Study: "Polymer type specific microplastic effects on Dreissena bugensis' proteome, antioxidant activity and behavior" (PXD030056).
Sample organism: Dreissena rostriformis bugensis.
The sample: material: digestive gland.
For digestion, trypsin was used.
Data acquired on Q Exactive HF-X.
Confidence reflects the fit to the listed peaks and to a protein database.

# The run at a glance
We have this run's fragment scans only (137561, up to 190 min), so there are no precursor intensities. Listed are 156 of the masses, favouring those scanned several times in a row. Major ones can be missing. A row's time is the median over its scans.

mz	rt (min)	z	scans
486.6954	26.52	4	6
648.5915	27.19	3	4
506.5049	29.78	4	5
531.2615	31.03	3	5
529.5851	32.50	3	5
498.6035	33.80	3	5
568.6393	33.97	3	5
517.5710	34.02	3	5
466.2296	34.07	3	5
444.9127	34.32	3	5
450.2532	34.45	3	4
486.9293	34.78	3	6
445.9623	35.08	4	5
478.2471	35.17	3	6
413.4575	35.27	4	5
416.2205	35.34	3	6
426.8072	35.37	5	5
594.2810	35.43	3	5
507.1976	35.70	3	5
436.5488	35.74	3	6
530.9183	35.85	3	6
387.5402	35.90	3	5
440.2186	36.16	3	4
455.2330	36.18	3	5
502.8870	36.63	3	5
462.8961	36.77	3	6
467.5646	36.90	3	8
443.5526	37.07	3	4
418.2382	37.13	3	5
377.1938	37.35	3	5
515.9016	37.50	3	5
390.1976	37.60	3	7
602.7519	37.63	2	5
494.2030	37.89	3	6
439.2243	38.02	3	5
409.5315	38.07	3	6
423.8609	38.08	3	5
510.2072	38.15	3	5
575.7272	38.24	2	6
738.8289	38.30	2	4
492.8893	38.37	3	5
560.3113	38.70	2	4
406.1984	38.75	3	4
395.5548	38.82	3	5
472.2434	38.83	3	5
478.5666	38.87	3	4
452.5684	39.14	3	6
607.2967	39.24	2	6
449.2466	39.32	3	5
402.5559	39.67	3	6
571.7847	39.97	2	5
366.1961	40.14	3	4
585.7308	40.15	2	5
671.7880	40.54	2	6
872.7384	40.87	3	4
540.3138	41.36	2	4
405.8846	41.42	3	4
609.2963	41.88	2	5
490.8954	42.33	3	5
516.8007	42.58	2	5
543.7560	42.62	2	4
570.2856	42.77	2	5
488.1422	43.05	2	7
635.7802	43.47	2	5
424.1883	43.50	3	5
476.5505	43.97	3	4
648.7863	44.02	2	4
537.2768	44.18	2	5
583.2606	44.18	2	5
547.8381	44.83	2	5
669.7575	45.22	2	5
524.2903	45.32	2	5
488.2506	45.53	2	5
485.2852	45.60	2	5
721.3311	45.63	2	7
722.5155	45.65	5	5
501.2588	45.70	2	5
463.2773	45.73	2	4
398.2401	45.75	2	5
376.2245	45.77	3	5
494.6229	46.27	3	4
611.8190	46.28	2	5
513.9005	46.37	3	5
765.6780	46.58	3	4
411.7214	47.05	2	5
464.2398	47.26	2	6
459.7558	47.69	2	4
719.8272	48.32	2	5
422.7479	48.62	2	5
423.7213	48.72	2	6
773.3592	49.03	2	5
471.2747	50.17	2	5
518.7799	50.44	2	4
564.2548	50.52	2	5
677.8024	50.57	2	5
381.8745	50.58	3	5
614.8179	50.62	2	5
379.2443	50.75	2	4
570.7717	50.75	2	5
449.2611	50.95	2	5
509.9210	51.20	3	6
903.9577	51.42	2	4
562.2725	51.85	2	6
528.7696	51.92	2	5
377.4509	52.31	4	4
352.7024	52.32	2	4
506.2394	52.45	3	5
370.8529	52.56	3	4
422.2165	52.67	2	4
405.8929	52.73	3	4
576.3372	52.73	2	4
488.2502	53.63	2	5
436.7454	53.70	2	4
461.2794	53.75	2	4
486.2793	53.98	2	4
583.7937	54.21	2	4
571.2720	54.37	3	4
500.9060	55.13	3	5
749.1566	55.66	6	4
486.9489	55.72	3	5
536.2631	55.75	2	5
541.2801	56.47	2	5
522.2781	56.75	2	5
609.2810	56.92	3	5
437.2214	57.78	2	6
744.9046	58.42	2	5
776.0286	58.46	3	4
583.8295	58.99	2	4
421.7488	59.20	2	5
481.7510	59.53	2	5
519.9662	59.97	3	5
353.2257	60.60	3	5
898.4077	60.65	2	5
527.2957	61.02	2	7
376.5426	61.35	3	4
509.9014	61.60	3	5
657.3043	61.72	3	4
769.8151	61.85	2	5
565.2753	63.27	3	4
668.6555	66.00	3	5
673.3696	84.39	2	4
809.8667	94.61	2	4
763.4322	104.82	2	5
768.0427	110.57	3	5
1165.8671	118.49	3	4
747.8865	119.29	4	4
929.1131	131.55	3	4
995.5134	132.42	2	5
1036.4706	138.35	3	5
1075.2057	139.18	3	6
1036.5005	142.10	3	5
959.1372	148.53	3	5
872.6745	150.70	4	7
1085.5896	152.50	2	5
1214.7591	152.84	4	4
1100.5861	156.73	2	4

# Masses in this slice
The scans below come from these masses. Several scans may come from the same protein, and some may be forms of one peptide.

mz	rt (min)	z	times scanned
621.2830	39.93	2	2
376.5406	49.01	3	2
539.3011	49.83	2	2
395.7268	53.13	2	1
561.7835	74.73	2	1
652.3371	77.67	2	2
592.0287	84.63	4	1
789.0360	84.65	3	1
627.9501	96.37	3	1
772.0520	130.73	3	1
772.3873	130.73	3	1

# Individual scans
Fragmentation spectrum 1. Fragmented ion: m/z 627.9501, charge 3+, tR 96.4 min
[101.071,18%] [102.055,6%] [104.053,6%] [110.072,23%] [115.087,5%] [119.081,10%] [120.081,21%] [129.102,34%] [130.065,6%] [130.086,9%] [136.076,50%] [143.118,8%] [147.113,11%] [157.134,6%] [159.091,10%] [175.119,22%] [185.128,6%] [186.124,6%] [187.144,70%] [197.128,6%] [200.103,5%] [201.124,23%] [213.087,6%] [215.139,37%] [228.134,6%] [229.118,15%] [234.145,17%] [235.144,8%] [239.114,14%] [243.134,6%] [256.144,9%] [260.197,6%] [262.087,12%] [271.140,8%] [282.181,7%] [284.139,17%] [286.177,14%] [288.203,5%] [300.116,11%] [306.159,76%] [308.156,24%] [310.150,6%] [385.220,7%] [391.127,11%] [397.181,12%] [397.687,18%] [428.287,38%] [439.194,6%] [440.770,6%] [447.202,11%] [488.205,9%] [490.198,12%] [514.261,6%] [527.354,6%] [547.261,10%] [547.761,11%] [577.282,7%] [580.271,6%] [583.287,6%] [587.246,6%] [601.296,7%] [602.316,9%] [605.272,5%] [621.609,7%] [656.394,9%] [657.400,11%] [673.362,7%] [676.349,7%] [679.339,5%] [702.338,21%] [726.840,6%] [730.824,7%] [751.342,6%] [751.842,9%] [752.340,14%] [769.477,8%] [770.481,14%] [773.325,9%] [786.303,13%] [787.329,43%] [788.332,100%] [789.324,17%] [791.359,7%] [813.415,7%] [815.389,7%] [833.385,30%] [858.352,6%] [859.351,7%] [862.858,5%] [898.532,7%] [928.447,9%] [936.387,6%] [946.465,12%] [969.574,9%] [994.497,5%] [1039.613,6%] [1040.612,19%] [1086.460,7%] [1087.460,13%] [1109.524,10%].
Top candidate: SC(pam)EVPWYIMTSEHTK
How sure: about even, 40%
Peak annotations:
immonium Y 136.076
y1-H2O 129.102
y7 833.385
immonium H 110.072
y6 702.338
y8 946.465
b4 490.198
b2 262.087
b3 391.127
y1 147.113
PWY internal 447.202
y9 1109.524
immonium W 159.091
b6 773.325
y1-NH3 130.086
y8-H2O 928.447
y3 385.220
y5 601.296
immonium E 102.055
b7 936.387
immonium M 104.053
b5 587.246
y5-H2O 583.287
y4 514.261

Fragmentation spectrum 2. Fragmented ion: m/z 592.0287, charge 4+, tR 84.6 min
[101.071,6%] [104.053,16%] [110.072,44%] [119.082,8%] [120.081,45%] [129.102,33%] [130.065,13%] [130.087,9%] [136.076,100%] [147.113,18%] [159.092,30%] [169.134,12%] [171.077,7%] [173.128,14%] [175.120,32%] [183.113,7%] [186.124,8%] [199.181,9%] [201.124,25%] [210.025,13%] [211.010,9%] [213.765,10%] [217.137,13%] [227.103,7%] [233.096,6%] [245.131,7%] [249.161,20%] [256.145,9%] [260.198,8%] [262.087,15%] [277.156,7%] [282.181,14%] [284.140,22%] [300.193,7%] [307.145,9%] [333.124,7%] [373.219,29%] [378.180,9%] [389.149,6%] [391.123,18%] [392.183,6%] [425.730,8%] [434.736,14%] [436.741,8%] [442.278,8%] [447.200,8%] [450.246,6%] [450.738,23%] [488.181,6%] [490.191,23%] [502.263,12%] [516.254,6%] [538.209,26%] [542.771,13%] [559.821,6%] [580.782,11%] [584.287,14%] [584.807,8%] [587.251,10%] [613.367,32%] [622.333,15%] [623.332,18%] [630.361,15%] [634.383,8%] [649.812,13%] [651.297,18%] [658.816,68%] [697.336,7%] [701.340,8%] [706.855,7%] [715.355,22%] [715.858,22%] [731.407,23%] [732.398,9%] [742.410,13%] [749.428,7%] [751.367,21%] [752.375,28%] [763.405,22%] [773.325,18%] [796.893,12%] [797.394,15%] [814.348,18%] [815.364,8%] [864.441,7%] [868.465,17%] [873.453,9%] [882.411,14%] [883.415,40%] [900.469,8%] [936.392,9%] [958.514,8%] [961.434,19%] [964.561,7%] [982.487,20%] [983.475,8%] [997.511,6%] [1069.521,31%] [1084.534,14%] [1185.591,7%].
Top candidate: SC(pam)EVPWYIMTSEHTKEPTR
How sure: more likely than not, 75%
Peak annotations:
immonium Y 136.076
y11++ 658.816
immonium H 110.072
y1 175.120
immonium W 159.092
y3 373.219
y6 731.407
b4 490.191
y12++ M+1 715.858
y12++ 715.355
b3 391.123
b6 773.325
y7 868.465
immonium M 104.053
y5 630.361
y13++ M+1 797.394
b2 262.087
y10-H2O++ 584.287
y9 1084.534
y7++ 434.736
y11-H2O++ 649.812
y9++ 542.771
y13++ 796.893
y4 502.263
b5 587.251
b7 936.392
PWY internal 447.200
y7-H2O++ 425.730
y10 1185.591
y12-NH3++ 706.855
y8 997.511

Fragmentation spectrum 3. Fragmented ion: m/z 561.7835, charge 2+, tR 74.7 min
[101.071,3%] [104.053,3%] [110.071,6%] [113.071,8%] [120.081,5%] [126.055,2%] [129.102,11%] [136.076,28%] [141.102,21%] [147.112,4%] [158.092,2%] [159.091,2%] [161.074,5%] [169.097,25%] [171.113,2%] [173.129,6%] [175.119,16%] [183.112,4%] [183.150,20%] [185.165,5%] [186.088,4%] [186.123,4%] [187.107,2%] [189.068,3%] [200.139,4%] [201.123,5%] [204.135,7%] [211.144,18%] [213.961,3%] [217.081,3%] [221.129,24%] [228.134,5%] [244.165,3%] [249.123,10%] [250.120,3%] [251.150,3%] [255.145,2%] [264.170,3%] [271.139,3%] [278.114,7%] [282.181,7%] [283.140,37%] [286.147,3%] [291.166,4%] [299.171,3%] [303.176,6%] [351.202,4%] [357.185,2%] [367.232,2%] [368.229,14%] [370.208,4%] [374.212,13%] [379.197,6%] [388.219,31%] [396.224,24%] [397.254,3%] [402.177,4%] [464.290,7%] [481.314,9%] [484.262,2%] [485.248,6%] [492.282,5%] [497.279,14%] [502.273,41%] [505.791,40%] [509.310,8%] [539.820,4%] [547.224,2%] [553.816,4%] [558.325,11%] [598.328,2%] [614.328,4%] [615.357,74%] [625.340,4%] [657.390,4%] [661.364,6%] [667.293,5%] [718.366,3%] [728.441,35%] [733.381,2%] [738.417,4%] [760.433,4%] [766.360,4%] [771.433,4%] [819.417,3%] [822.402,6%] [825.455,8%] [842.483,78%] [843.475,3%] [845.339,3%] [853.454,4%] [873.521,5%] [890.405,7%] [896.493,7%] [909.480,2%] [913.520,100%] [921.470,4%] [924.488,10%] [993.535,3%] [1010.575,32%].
Top candidate: GMYNVGLPSGK
How sure: highly likely, 90%
Peak annotations:
y4 388.219
immonium Y 136.076
y6 558.325
y1-H2O 129.102
y2 204.135
a2 161.074
y4-H2O 370.208
y1 147.112
y8 771.433
y3 291.166
y7 657.390
y2-H2O 186.123
b2 189.068
immonium M 104.053
y2-NH3 187.107
b5-H2O 547.224

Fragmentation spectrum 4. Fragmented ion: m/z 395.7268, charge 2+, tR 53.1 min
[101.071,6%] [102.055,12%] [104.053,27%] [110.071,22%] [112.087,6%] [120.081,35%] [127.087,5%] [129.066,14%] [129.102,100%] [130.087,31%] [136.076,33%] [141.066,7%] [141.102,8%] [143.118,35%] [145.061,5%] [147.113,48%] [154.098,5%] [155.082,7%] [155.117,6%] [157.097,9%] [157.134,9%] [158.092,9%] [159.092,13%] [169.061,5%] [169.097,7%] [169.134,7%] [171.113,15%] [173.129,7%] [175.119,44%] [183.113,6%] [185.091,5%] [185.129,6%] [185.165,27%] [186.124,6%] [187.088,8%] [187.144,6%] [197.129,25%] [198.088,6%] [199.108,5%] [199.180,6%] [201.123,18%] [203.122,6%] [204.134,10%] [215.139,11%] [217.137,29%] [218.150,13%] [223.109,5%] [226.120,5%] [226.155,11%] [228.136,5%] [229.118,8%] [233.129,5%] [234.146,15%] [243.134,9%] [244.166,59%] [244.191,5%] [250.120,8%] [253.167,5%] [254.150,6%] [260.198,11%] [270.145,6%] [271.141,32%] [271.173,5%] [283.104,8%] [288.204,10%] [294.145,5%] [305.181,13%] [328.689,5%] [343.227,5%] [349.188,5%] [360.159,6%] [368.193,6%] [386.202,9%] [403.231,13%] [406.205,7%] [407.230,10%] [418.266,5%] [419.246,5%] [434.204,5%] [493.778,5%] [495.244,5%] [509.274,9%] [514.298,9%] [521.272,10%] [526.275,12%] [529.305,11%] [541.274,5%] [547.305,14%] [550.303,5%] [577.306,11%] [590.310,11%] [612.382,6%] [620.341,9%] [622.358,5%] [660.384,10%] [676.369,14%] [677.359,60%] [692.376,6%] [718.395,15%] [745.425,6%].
Top candidate: LGVNYPK
How sure: highly likely, 95%
Peak annotations:
y1-H2O 129.102
y6 677.359
y2 244.166
y1 147.113
a2 143.118
immonium Y 136.076
GVN internal 271.141
y1-NH3 130.087
b2 171.113
y2-H2O 226.155
y4 521.272
y3 407.230
y5 620.341
GVNY internal 434.204

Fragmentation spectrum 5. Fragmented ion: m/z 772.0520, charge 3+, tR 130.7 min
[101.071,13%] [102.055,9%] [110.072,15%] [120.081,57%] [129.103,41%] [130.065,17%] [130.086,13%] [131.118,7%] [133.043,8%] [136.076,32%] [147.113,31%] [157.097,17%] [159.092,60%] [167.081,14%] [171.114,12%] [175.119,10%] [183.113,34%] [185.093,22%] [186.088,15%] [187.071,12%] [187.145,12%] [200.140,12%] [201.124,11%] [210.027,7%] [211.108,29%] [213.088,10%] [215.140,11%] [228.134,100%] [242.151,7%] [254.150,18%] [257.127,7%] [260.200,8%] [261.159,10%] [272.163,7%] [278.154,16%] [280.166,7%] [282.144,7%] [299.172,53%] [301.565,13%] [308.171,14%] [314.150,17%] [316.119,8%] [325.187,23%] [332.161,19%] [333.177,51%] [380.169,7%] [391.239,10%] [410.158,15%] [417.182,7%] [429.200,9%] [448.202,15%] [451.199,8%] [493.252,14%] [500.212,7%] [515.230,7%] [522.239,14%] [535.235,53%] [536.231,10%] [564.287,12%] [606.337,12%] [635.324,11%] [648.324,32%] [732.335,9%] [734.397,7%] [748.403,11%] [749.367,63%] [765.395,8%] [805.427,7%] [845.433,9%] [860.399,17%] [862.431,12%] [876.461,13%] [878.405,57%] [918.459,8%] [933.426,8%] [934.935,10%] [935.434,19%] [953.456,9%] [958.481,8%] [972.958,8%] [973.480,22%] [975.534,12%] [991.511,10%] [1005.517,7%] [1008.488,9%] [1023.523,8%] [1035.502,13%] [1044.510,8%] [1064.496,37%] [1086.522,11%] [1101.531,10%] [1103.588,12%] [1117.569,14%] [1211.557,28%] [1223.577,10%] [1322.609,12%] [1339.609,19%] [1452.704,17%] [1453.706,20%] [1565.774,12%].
Top candidate: LNAAGQGHLIQFWETLSDGEK
How sure: almost certain, 99%
Peak annotations:
b2 228.134
b8 749.367
immonium W 159.092
immonium F 120.081
y8 878.405
b3 299.172
y5 535.235
y3 333.177
y1-H2O 129.103
y9 1064.496
LS-H2O internal 183.113
y6 648.324
y1 147.113
b2-NH3 211.108
y10 1211.557
y12 M+1 1453.706
y11 1339.609
y12 1452.704
y8-H2O 860.399
immonium H 110.072
NA internal 186.088
y4 448.202
GHL internal 308.171
y1-NH3 130.086
immonium Q 101.071
y19-NH3++ 1035.502
b11 1103.588
b10 975.534
y11-NH3 1322.609
TL-CO internal 187.145
GE internal 187.071
b14 1565.774
a2 200.140
TL internal 215.140
LS internal 201.124
b18++ 991.511
b9-NH3 845.433
b8-NH3 732.335
immonium E 102.055
y18++ 1008.488
y17++ 972.958
b3-NH3 282.144
GQGH internal 380.169
IQ internal 242.151

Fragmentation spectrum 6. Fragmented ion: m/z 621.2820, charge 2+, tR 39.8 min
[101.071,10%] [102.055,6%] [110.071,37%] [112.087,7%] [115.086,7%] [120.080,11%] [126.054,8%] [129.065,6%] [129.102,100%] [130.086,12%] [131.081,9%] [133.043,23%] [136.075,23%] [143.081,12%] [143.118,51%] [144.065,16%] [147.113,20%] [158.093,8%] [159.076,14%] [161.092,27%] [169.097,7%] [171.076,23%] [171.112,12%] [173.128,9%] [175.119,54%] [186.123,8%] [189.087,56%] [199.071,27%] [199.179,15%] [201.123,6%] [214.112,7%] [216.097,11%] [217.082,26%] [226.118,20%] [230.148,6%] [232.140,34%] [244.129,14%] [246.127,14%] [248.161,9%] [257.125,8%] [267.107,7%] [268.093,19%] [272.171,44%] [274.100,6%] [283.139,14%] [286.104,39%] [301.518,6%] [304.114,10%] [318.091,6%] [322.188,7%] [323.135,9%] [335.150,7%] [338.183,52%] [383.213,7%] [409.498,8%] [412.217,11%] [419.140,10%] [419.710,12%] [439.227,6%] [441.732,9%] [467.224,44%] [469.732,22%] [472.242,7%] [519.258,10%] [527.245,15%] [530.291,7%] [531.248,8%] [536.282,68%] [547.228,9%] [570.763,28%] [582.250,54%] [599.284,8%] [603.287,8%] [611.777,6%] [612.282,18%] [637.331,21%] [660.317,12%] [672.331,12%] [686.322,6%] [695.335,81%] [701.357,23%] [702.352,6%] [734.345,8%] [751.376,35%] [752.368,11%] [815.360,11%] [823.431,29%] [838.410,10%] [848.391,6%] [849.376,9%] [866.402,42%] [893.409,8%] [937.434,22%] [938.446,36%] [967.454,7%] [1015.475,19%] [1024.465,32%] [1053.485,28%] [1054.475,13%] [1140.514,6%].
Top candidate: TSS(fo)DKLDEYR
How sure: highly likely, 90%
Peak annotations:
y5 695.335
b2 189.087
y4 582.250
y1 175.119
y2 338.183
y3 467.224
b3-H2O 286.104
y6 823.431
y9++ 570.763
y8 1053.485
a2 161.092
b2-H2O 171.076
immonium Y 136.075
y7++ 469.732
parent-H2O++ 612.282
y8++ 527.245
b6 660.317
y6++ 412.217
b3 304.114
b4 419.140
y1-NH3 158.093
immonium R-NH3 112.087
S(fo)DKL internal 472.242
SS(fo)D internal 318.091
immonium E 102.055
y9 1140.514

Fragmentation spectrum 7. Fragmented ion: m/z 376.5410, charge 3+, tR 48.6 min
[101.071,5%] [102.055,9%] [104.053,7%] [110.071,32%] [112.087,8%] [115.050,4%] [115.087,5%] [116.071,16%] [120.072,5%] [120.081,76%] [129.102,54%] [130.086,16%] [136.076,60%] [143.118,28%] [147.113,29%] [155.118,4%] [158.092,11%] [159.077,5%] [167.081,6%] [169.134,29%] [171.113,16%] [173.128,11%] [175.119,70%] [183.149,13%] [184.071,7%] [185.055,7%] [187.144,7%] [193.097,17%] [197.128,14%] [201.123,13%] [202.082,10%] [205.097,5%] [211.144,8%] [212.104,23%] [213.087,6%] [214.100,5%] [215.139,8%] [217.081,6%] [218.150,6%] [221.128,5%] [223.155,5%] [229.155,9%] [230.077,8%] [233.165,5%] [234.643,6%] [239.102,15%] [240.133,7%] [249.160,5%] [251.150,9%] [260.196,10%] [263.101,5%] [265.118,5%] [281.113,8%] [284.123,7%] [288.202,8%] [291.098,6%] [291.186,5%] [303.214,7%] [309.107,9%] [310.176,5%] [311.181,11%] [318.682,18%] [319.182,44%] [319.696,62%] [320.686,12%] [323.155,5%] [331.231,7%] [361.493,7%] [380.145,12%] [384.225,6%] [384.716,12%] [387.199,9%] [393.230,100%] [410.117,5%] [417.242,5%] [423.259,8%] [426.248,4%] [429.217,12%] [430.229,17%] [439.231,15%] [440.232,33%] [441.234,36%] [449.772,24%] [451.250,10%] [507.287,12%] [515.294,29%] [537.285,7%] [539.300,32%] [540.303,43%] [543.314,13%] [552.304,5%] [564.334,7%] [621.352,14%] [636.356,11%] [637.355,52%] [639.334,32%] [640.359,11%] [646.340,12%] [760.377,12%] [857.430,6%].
Top candidate: NDLFGLHRR
How sure: almost certain, 99%
Peak annotations:
y6++ 393.230
immonium F 120.081
y1 175.119
y5++ 319.696
immonium H 110.071
y7++ 449.772
y5-NH3 621.352
y6-NH3++ 384.716
y8++ 507.287
y5-NH3++ 311.181
y1-NH3 158.092
y3-NH3 451.250
a2 202.082
immonium R-NH3 112.087
b2 230.077
y4-NH3 564.334
y3++ 234.643
y4++ 291.186

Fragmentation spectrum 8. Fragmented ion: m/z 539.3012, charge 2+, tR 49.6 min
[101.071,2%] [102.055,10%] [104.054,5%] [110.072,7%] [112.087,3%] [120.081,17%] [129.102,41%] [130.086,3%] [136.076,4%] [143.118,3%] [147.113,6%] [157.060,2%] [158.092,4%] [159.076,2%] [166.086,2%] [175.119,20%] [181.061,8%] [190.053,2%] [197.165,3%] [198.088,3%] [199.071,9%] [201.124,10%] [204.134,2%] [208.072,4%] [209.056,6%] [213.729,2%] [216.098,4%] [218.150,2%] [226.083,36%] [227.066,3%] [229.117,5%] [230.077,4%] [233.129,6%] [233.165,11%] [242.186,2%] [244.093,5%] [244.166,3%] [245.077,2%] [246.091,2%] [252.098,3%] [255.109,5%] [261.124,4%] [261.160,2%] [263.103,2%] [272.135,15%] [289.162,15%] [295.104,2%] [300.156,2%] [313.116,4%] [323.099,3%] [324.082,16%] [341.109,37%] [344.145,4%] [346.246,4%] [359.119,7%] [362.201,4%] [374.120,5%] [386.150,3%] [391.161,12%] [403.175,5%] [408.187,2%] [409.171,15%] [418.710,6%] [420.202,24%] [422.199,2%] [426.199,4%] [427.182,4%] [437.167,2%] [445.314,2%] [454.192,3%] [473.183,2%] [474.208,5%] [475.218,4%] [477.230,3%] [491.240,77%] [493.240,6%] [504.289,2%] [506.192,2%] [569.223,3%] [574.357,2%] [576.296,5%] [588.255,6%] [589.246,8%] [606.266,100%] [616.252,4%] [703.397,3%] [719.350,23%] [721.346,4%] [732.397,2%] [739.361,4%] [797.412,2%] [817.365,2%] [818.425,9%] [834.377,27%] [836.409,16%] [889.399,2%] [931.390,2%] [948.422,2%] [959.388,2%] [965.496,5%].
Top candidate: KIPYVDSAGK
How sure: highly likely, 90%
Peak annotations:
y1-H2O 129.102
y8 836.409
y8++ 418.710
y1 147.113
y6 576.296
immonium Y 136.076
y4 362.201
y7 739.361
y7-H2O 721.346
y1-NH3 130.086
y5 477.230
b2 242.186
y2 204.134
Likely interfering peptide: ENDLDAMNR (2+, m/z 539.24): y1 175.119, b2 244.093, y2 289.162, b3 359.119, y3 420.202, y4 491.240, y5 606.266, y6 719.350, y7 834.377, y8 948.422

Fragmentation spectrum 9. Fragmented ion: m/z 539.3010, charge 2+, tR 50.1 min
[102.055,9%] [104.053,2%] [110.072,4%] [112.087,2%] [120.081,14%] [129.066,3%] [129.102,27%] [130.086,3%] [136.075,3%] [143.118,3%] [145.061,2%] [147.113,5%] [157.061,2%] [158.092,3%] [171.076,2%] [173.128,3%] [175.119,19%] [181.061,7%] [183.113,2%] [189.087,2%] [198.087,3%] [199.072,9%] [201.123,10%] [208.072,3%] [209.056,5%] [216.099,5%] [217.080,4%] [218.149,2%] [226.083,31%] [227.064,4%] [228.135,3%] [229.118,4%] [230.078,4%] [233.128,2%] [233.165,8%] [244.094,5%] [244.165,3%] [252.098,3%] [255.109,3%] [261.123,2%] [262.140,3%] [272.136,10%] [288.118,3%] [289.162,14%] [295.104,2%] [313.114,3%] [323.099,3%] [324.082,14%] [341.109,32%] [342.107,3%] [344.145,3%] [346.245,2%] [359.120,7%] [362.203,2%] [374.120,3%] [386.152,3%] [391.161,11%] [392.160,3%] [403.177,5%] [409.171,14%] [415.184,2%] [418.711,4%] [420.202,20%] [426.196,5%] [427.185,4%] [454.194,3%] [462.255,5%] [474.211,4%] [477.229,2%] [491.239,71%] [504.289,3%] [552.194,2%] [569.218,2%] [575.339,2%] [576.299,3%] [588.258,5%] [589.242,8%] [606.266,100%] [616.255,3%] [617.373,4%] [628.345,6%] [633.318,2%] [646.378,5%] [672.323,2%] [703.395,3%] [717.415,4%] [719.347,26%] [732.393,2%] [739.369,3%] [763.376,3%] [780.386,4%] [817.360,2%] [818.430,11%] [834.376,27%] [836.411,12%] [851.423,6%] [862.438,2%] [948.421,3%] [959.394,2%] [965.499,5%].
The same precursor as scan 8 and at about the same time. Recurring here: scan 8's y1, y4, y5, y6, y7, y8 and y8++.
Top candidate: KIPYVDSAGK
How sure: highly likely, 90%
Peak annotations:
y1-H2O 129.102
y8 836.411
y1 147.113
y8++ 418.711
y1-NH3 130.086
y7 739.369
immonium Y 136.075
y6 576.299
y4 362.203
y5 477.229
Likely interfering peptide: ENDLDAMNR (2+, m/z 539.24): y1 175.119, b2 244.094, y2 289.162, b3 359.120, y3 420.202, y4 491.239, y5 606.266, y6 719.347, y7 834.376, y8 948.421

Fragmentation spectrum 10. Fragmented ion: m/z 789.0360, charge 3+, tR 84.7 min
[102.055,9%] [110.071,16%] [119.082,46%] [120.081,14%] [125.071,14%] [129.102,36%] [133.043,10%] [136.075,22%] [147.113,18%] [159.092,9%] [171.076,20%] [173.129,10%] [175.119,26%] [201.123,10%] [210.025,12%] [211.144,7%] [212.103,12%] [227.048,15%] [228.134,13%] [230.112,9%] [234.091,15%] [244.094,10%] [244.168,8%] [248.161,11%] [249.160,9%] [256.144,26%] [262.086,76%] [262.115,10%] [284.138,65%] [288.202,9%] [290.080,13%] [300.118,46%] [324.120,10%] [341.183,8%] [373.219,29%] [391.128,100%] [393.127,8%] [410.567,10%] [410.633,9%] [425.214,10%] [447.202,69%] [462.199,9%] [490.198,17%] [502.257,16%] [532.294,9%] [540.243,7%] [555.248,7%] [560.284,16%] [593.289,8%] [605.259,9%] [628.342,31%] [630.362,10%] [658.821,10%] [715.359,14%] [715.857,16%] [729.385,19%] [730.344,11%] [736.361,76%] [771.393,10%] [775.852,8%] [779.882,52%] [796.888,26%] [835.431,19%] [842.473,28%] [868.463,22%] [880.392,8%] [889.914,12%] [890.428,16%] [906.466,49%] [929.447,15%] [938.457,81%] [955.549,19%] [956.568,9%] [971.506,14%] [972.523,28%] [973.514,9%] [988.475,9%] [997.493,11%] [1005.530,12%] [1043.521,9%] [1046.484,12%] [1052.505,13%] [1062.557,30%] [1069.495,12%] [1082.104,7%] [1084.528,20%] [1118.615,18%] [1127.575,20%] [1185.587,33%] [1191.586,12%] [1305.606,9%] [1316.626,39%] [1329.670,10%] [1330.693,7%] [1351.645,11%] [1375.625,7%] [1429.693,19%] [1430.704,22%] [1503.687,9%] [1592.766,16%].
Top candidate: SC(pam)EVPWYIMTSEHTKEPTR
How sure: more likely than not, 75%
Peak annotations:
b3 391.128
y15++ 938.457
b2 262.086
PWY internal 447.202
y11 1316.626
y10 1185.587
y3 373.219
y13++ 796.888
y1 175.119
immonium Y 136.075
y12 M+1 1430.704
y7 868.463
y9 1084.528
y12 1429.693
b4 490.198
PWYI internal 560.284
immonium H 110.071
y13 1592.766
y12++ M+1 715.857
y4 502.257
a2 234.091
y15-H2O++ 929.447
y12++ 715.359
y17++ 1052.505
y14++ 889.914
y8 997.493
y11++ 658.821
y5 630.362
a4 462.199
y17-H2O++ 1043.521
immonium E 102.055
immonium W 159.092
y10++ 593.289

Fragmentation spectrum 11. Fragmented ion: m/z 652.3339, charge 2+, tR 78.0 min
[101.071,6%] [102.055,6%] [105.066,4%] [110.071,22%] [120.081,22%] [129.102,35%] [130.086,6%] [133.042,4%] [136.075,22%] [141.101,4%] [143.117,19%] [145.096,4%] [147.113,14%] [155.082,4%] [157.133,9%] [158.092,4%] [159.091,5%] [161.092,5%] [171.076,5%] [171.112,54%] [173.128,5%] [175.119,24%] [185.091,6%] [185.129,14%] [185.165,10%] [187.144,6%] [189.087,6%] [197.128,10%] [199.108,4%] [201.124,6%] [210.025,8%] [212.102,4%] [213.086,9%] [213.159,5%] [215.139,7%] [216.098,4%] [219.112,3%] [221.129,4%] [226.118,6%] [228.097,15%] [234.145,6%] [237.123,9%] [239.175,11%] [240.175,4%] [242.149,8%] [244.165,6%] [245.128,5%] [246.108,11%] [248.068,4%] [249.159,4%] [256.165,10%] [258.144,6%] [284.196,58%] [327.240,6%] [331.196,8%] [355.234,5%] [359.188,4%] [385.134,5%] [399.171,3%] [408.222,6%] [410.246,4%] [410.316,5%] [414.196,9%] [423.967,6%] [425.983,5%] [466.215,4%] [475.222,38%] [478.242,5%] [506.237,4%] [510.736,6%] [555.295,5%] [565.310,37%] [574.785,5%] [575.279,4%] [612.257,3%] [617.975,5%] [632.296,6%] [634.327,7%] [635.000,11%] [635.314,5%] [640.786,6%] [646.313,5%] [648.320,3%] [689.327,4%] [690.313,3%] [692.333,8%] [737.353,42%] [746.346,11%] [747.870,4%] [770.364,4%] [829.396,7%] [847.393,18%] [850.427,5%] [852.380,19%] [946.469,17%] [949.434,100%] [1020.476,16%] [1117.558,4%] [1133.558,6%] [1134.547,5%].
Top candidate: VALAPDGN(deam)GGLYR
How sure: almost certain, 98%
Peak annotations:
y9 949.434
b3 284.196
b2 171.112
y7 737.353
y9++ 475.222
y5 565.310
y1 175.119
immonium Y 136.075
y8 852.380
a2 143.117
y10 1020.476
AL internal 185.129
ALA internal 256.165
AL-CO internal 157.133
PD internal 213.086
y10++ 510.736
a4 327.240
y11 1133.558
PD-CO internal 185.091
PDGN(deam) internal 385.134
b4 355.234
y1-NH3 158.092
y9-H2O++ 466.215

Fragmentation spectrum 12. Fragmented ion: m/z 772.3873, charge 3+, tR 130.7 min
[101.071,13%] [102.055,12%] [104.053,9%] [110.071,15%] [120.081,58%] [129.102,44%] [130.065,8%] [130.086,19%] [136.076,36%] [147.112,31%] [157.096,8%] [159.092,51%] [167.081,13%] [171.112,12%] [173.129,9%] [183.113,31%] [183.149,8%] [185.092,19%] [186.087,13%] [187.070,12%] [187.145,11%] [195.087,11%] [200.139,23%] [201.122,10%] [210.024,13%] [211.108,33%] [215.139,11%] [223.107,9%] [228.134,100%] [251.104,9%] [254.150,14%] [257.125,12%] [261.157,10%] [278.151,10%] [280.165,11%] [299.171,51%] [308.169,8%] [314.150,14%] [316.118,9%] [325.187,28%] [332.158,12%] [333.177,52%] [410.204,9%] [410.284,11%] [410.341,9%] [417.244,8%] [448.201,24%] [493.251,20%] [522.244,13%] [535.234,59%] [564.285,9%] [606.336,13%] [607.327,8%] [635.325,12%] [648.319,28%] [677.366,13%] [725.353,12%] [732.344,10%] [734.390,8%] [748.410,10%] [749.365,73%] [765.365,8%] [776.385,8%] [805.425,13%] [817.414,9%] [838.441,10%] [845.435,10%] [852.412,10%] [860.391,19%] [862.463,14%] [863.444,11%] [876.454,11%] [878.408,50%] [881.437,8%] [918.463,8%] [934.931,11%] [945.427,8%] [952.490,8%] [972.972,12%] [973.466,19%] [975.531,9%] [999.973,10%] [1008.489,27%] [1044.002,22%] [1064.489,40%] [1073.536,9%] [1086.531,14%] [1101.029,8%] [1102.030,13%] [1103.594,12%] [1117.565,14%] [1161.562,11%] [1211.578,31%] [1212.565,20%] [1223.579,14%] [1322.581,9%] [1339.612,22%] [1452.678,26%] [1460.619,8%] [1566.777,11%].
Top candidate: LNAAGQGHLIQFWETLSDGEK as its M+1 isotope
How sure: almost certain, 99%
Peak annotations:
b2 228.134
b8 749.365
y5 535.234
immonium F 120.081
y3 333.177
b3 299.171
immonium W 159.092
y8 878.408
y1-H2O 129.102
y9 1064.489
b2-NH3 211.108
y1 147.112
LS-H2O internal 183.113
y6 648.319
y18++ 1008.489
y12 1452.678
y4 448.201
a2 200.139
y11 1339.612
y19++ 1044.002
y1-NH3 130.086
y8-H2O 860.391
y17++ M+1 973.466
immonium H 110.071
NA internal 186.087
immonium Q 101.071
NAA internal 257.125
immonium E 102.055
y17++ 972.972
GE internal 187.070
b11 1103.594
GH internal 195.087
TL-CO internal 187.145
TL internal 215.139
LS internal 201.122
b9-NH3 845.435
b8-NH3 732.344
y18-NH3++ 999.973
b5-NH3 410.204
LS-CO internal 173.129
b10 975.531
y11-NH3 1322.581
GHL internal 308.169
y20++ 1101.029

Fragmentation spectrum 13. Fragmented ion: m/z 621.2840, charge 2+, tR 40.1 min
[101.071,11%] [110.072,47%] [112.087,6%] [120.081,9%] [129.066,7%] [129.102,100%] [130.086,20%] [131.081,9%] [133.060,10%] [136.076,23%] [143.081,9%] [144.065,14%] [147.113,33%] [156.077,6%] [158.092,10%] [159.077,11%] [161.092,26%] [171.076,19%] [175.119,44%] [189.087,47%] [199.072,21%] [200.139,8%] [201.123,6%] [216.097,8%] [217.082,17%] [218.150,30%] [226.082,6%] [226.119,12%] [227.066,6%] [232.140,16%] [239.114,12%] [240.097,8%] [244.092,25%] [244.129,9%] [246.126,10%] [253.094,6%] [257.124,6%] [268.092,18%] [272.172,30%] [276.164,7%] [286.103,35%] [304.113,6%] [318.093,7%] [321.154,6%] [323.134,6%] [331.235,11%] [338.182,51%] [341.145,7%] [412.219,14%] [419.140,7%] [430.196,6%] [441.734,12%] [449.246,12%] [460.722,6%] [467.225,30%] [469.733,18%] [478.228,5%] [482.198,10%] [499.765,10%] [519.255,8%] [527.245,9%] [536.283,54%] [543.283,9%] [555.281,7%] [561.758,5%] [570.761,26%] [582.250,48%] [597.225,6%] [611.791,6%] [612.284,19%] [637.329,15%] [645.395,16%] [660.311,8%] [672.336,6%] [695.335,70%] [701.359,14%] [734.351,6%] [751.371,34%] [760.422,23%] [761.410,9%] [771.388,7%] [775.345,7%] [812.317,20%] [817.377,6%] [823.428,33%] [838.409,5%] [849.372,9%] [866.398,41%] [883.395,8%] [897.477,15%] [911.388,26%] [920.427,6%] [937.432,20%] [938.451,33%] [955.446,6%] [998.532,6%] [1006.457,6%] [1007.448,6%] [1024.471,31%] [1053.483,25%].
The same precursor as scan 6 and at about the same time. The peaks in common include that scan's y4, y5, y6, y6++, y7++, y8, y8++ and y9++.
Top candidate: TSS(fo)DKLDEYR
How sure: highly likely, 90%
Peak annotations:
y5 695.335
y2 338.182
y4 582.250
b2 189.087
y1 175.119
b3-H2O 286.103
y7 938.451
y6 823.428
y3 467.225
a2 161.092
y9++ 570.761
y8 1053.483
immonium Y 136.076
b2-H2O 171.076
parent-H2O++ 612.284
y7++ 469.733
y6++ 412.219
y1-NH3 158.092
y8++ 527.245
SS(fo)D internal 318.093
b4 419.140
b7 775.345
b3 304.113
immonium R-NH3 112.087
y2-NH3 321.154
y7-H2O++ 460.722
y9-H2O++ 561.758

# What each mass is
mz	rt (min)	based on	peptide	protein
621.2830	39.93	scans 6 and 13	TSS(fo)DKLDEYR	UDP-N-acetylglucosamine diphosphorylase (A0A9D4N328)
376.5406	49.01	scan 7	NDLFGLHRR	UDP-N-acetylglucosamine diphosphorylase (A0A9D4N328)
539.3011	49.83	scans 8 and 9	KIPYVDSAGK	UDP-N-acetylglucosamine diphosphorylase (A0A9D4N328)
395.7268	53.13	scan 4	LGVNYPK	UDP-N-acetylglucosamine diphosphorylase (A0A9D4N328)
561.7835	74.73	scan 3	GMYNVGLPSGK	UDP-N-acetylglucosamine diphosphorylase (A0A9D4N328)
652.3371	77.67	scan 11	VALAPDGN(deam)GGLYR	UDP-N-acetylglucosamine diphosphorylase (A0A9D4N328)
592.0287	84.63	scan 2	SC(pam)EVPWYIMTSEHTKEPTR (uncertain)	UDP-N-acetylglucosamine diphosphorylase (A0A9D4N328), if the peptide is right
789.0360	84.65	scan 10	SC(pam)EVPWYIMTSEHTKEPTR (uncertain)	UDP-N-acetylglucosamine diphosphorylase (A0A9D4N328), if the peptide is right
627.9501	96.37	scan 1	SC(pam)EVPWYIMTSEHTK (only a guess)	UDP-N-acetylglucosamine diphosphorylase (A0A9D4N328), if the peptide is right
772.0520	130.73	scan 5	LNAAGQGHLIQFWETLSDGEK	UDP-N-acetylglucosamine diphosphorylase (A0A9D4N328)
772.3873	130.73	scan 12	LNAAGQGHLIQFWETLSDGEK as its M+1 isotope	UDP-N-acetylglucosamine diphosphorylase (A0A9D4N328)

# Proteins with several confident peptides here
- Scans 3, 4, 5, 6, 7, 8, 9, 11, 12 and 13: 7 peptides of UDP-N-acetylglucosamine diphosphorylase (DPMN_012763, A0A9D4N328, Dreissena polymorpha). These scans cover residues 40-60, 111-120, 145-162, 245-257, 387-396 and 452-460 of its 548 residues. Scans 1, 2 and 10 may belong here too.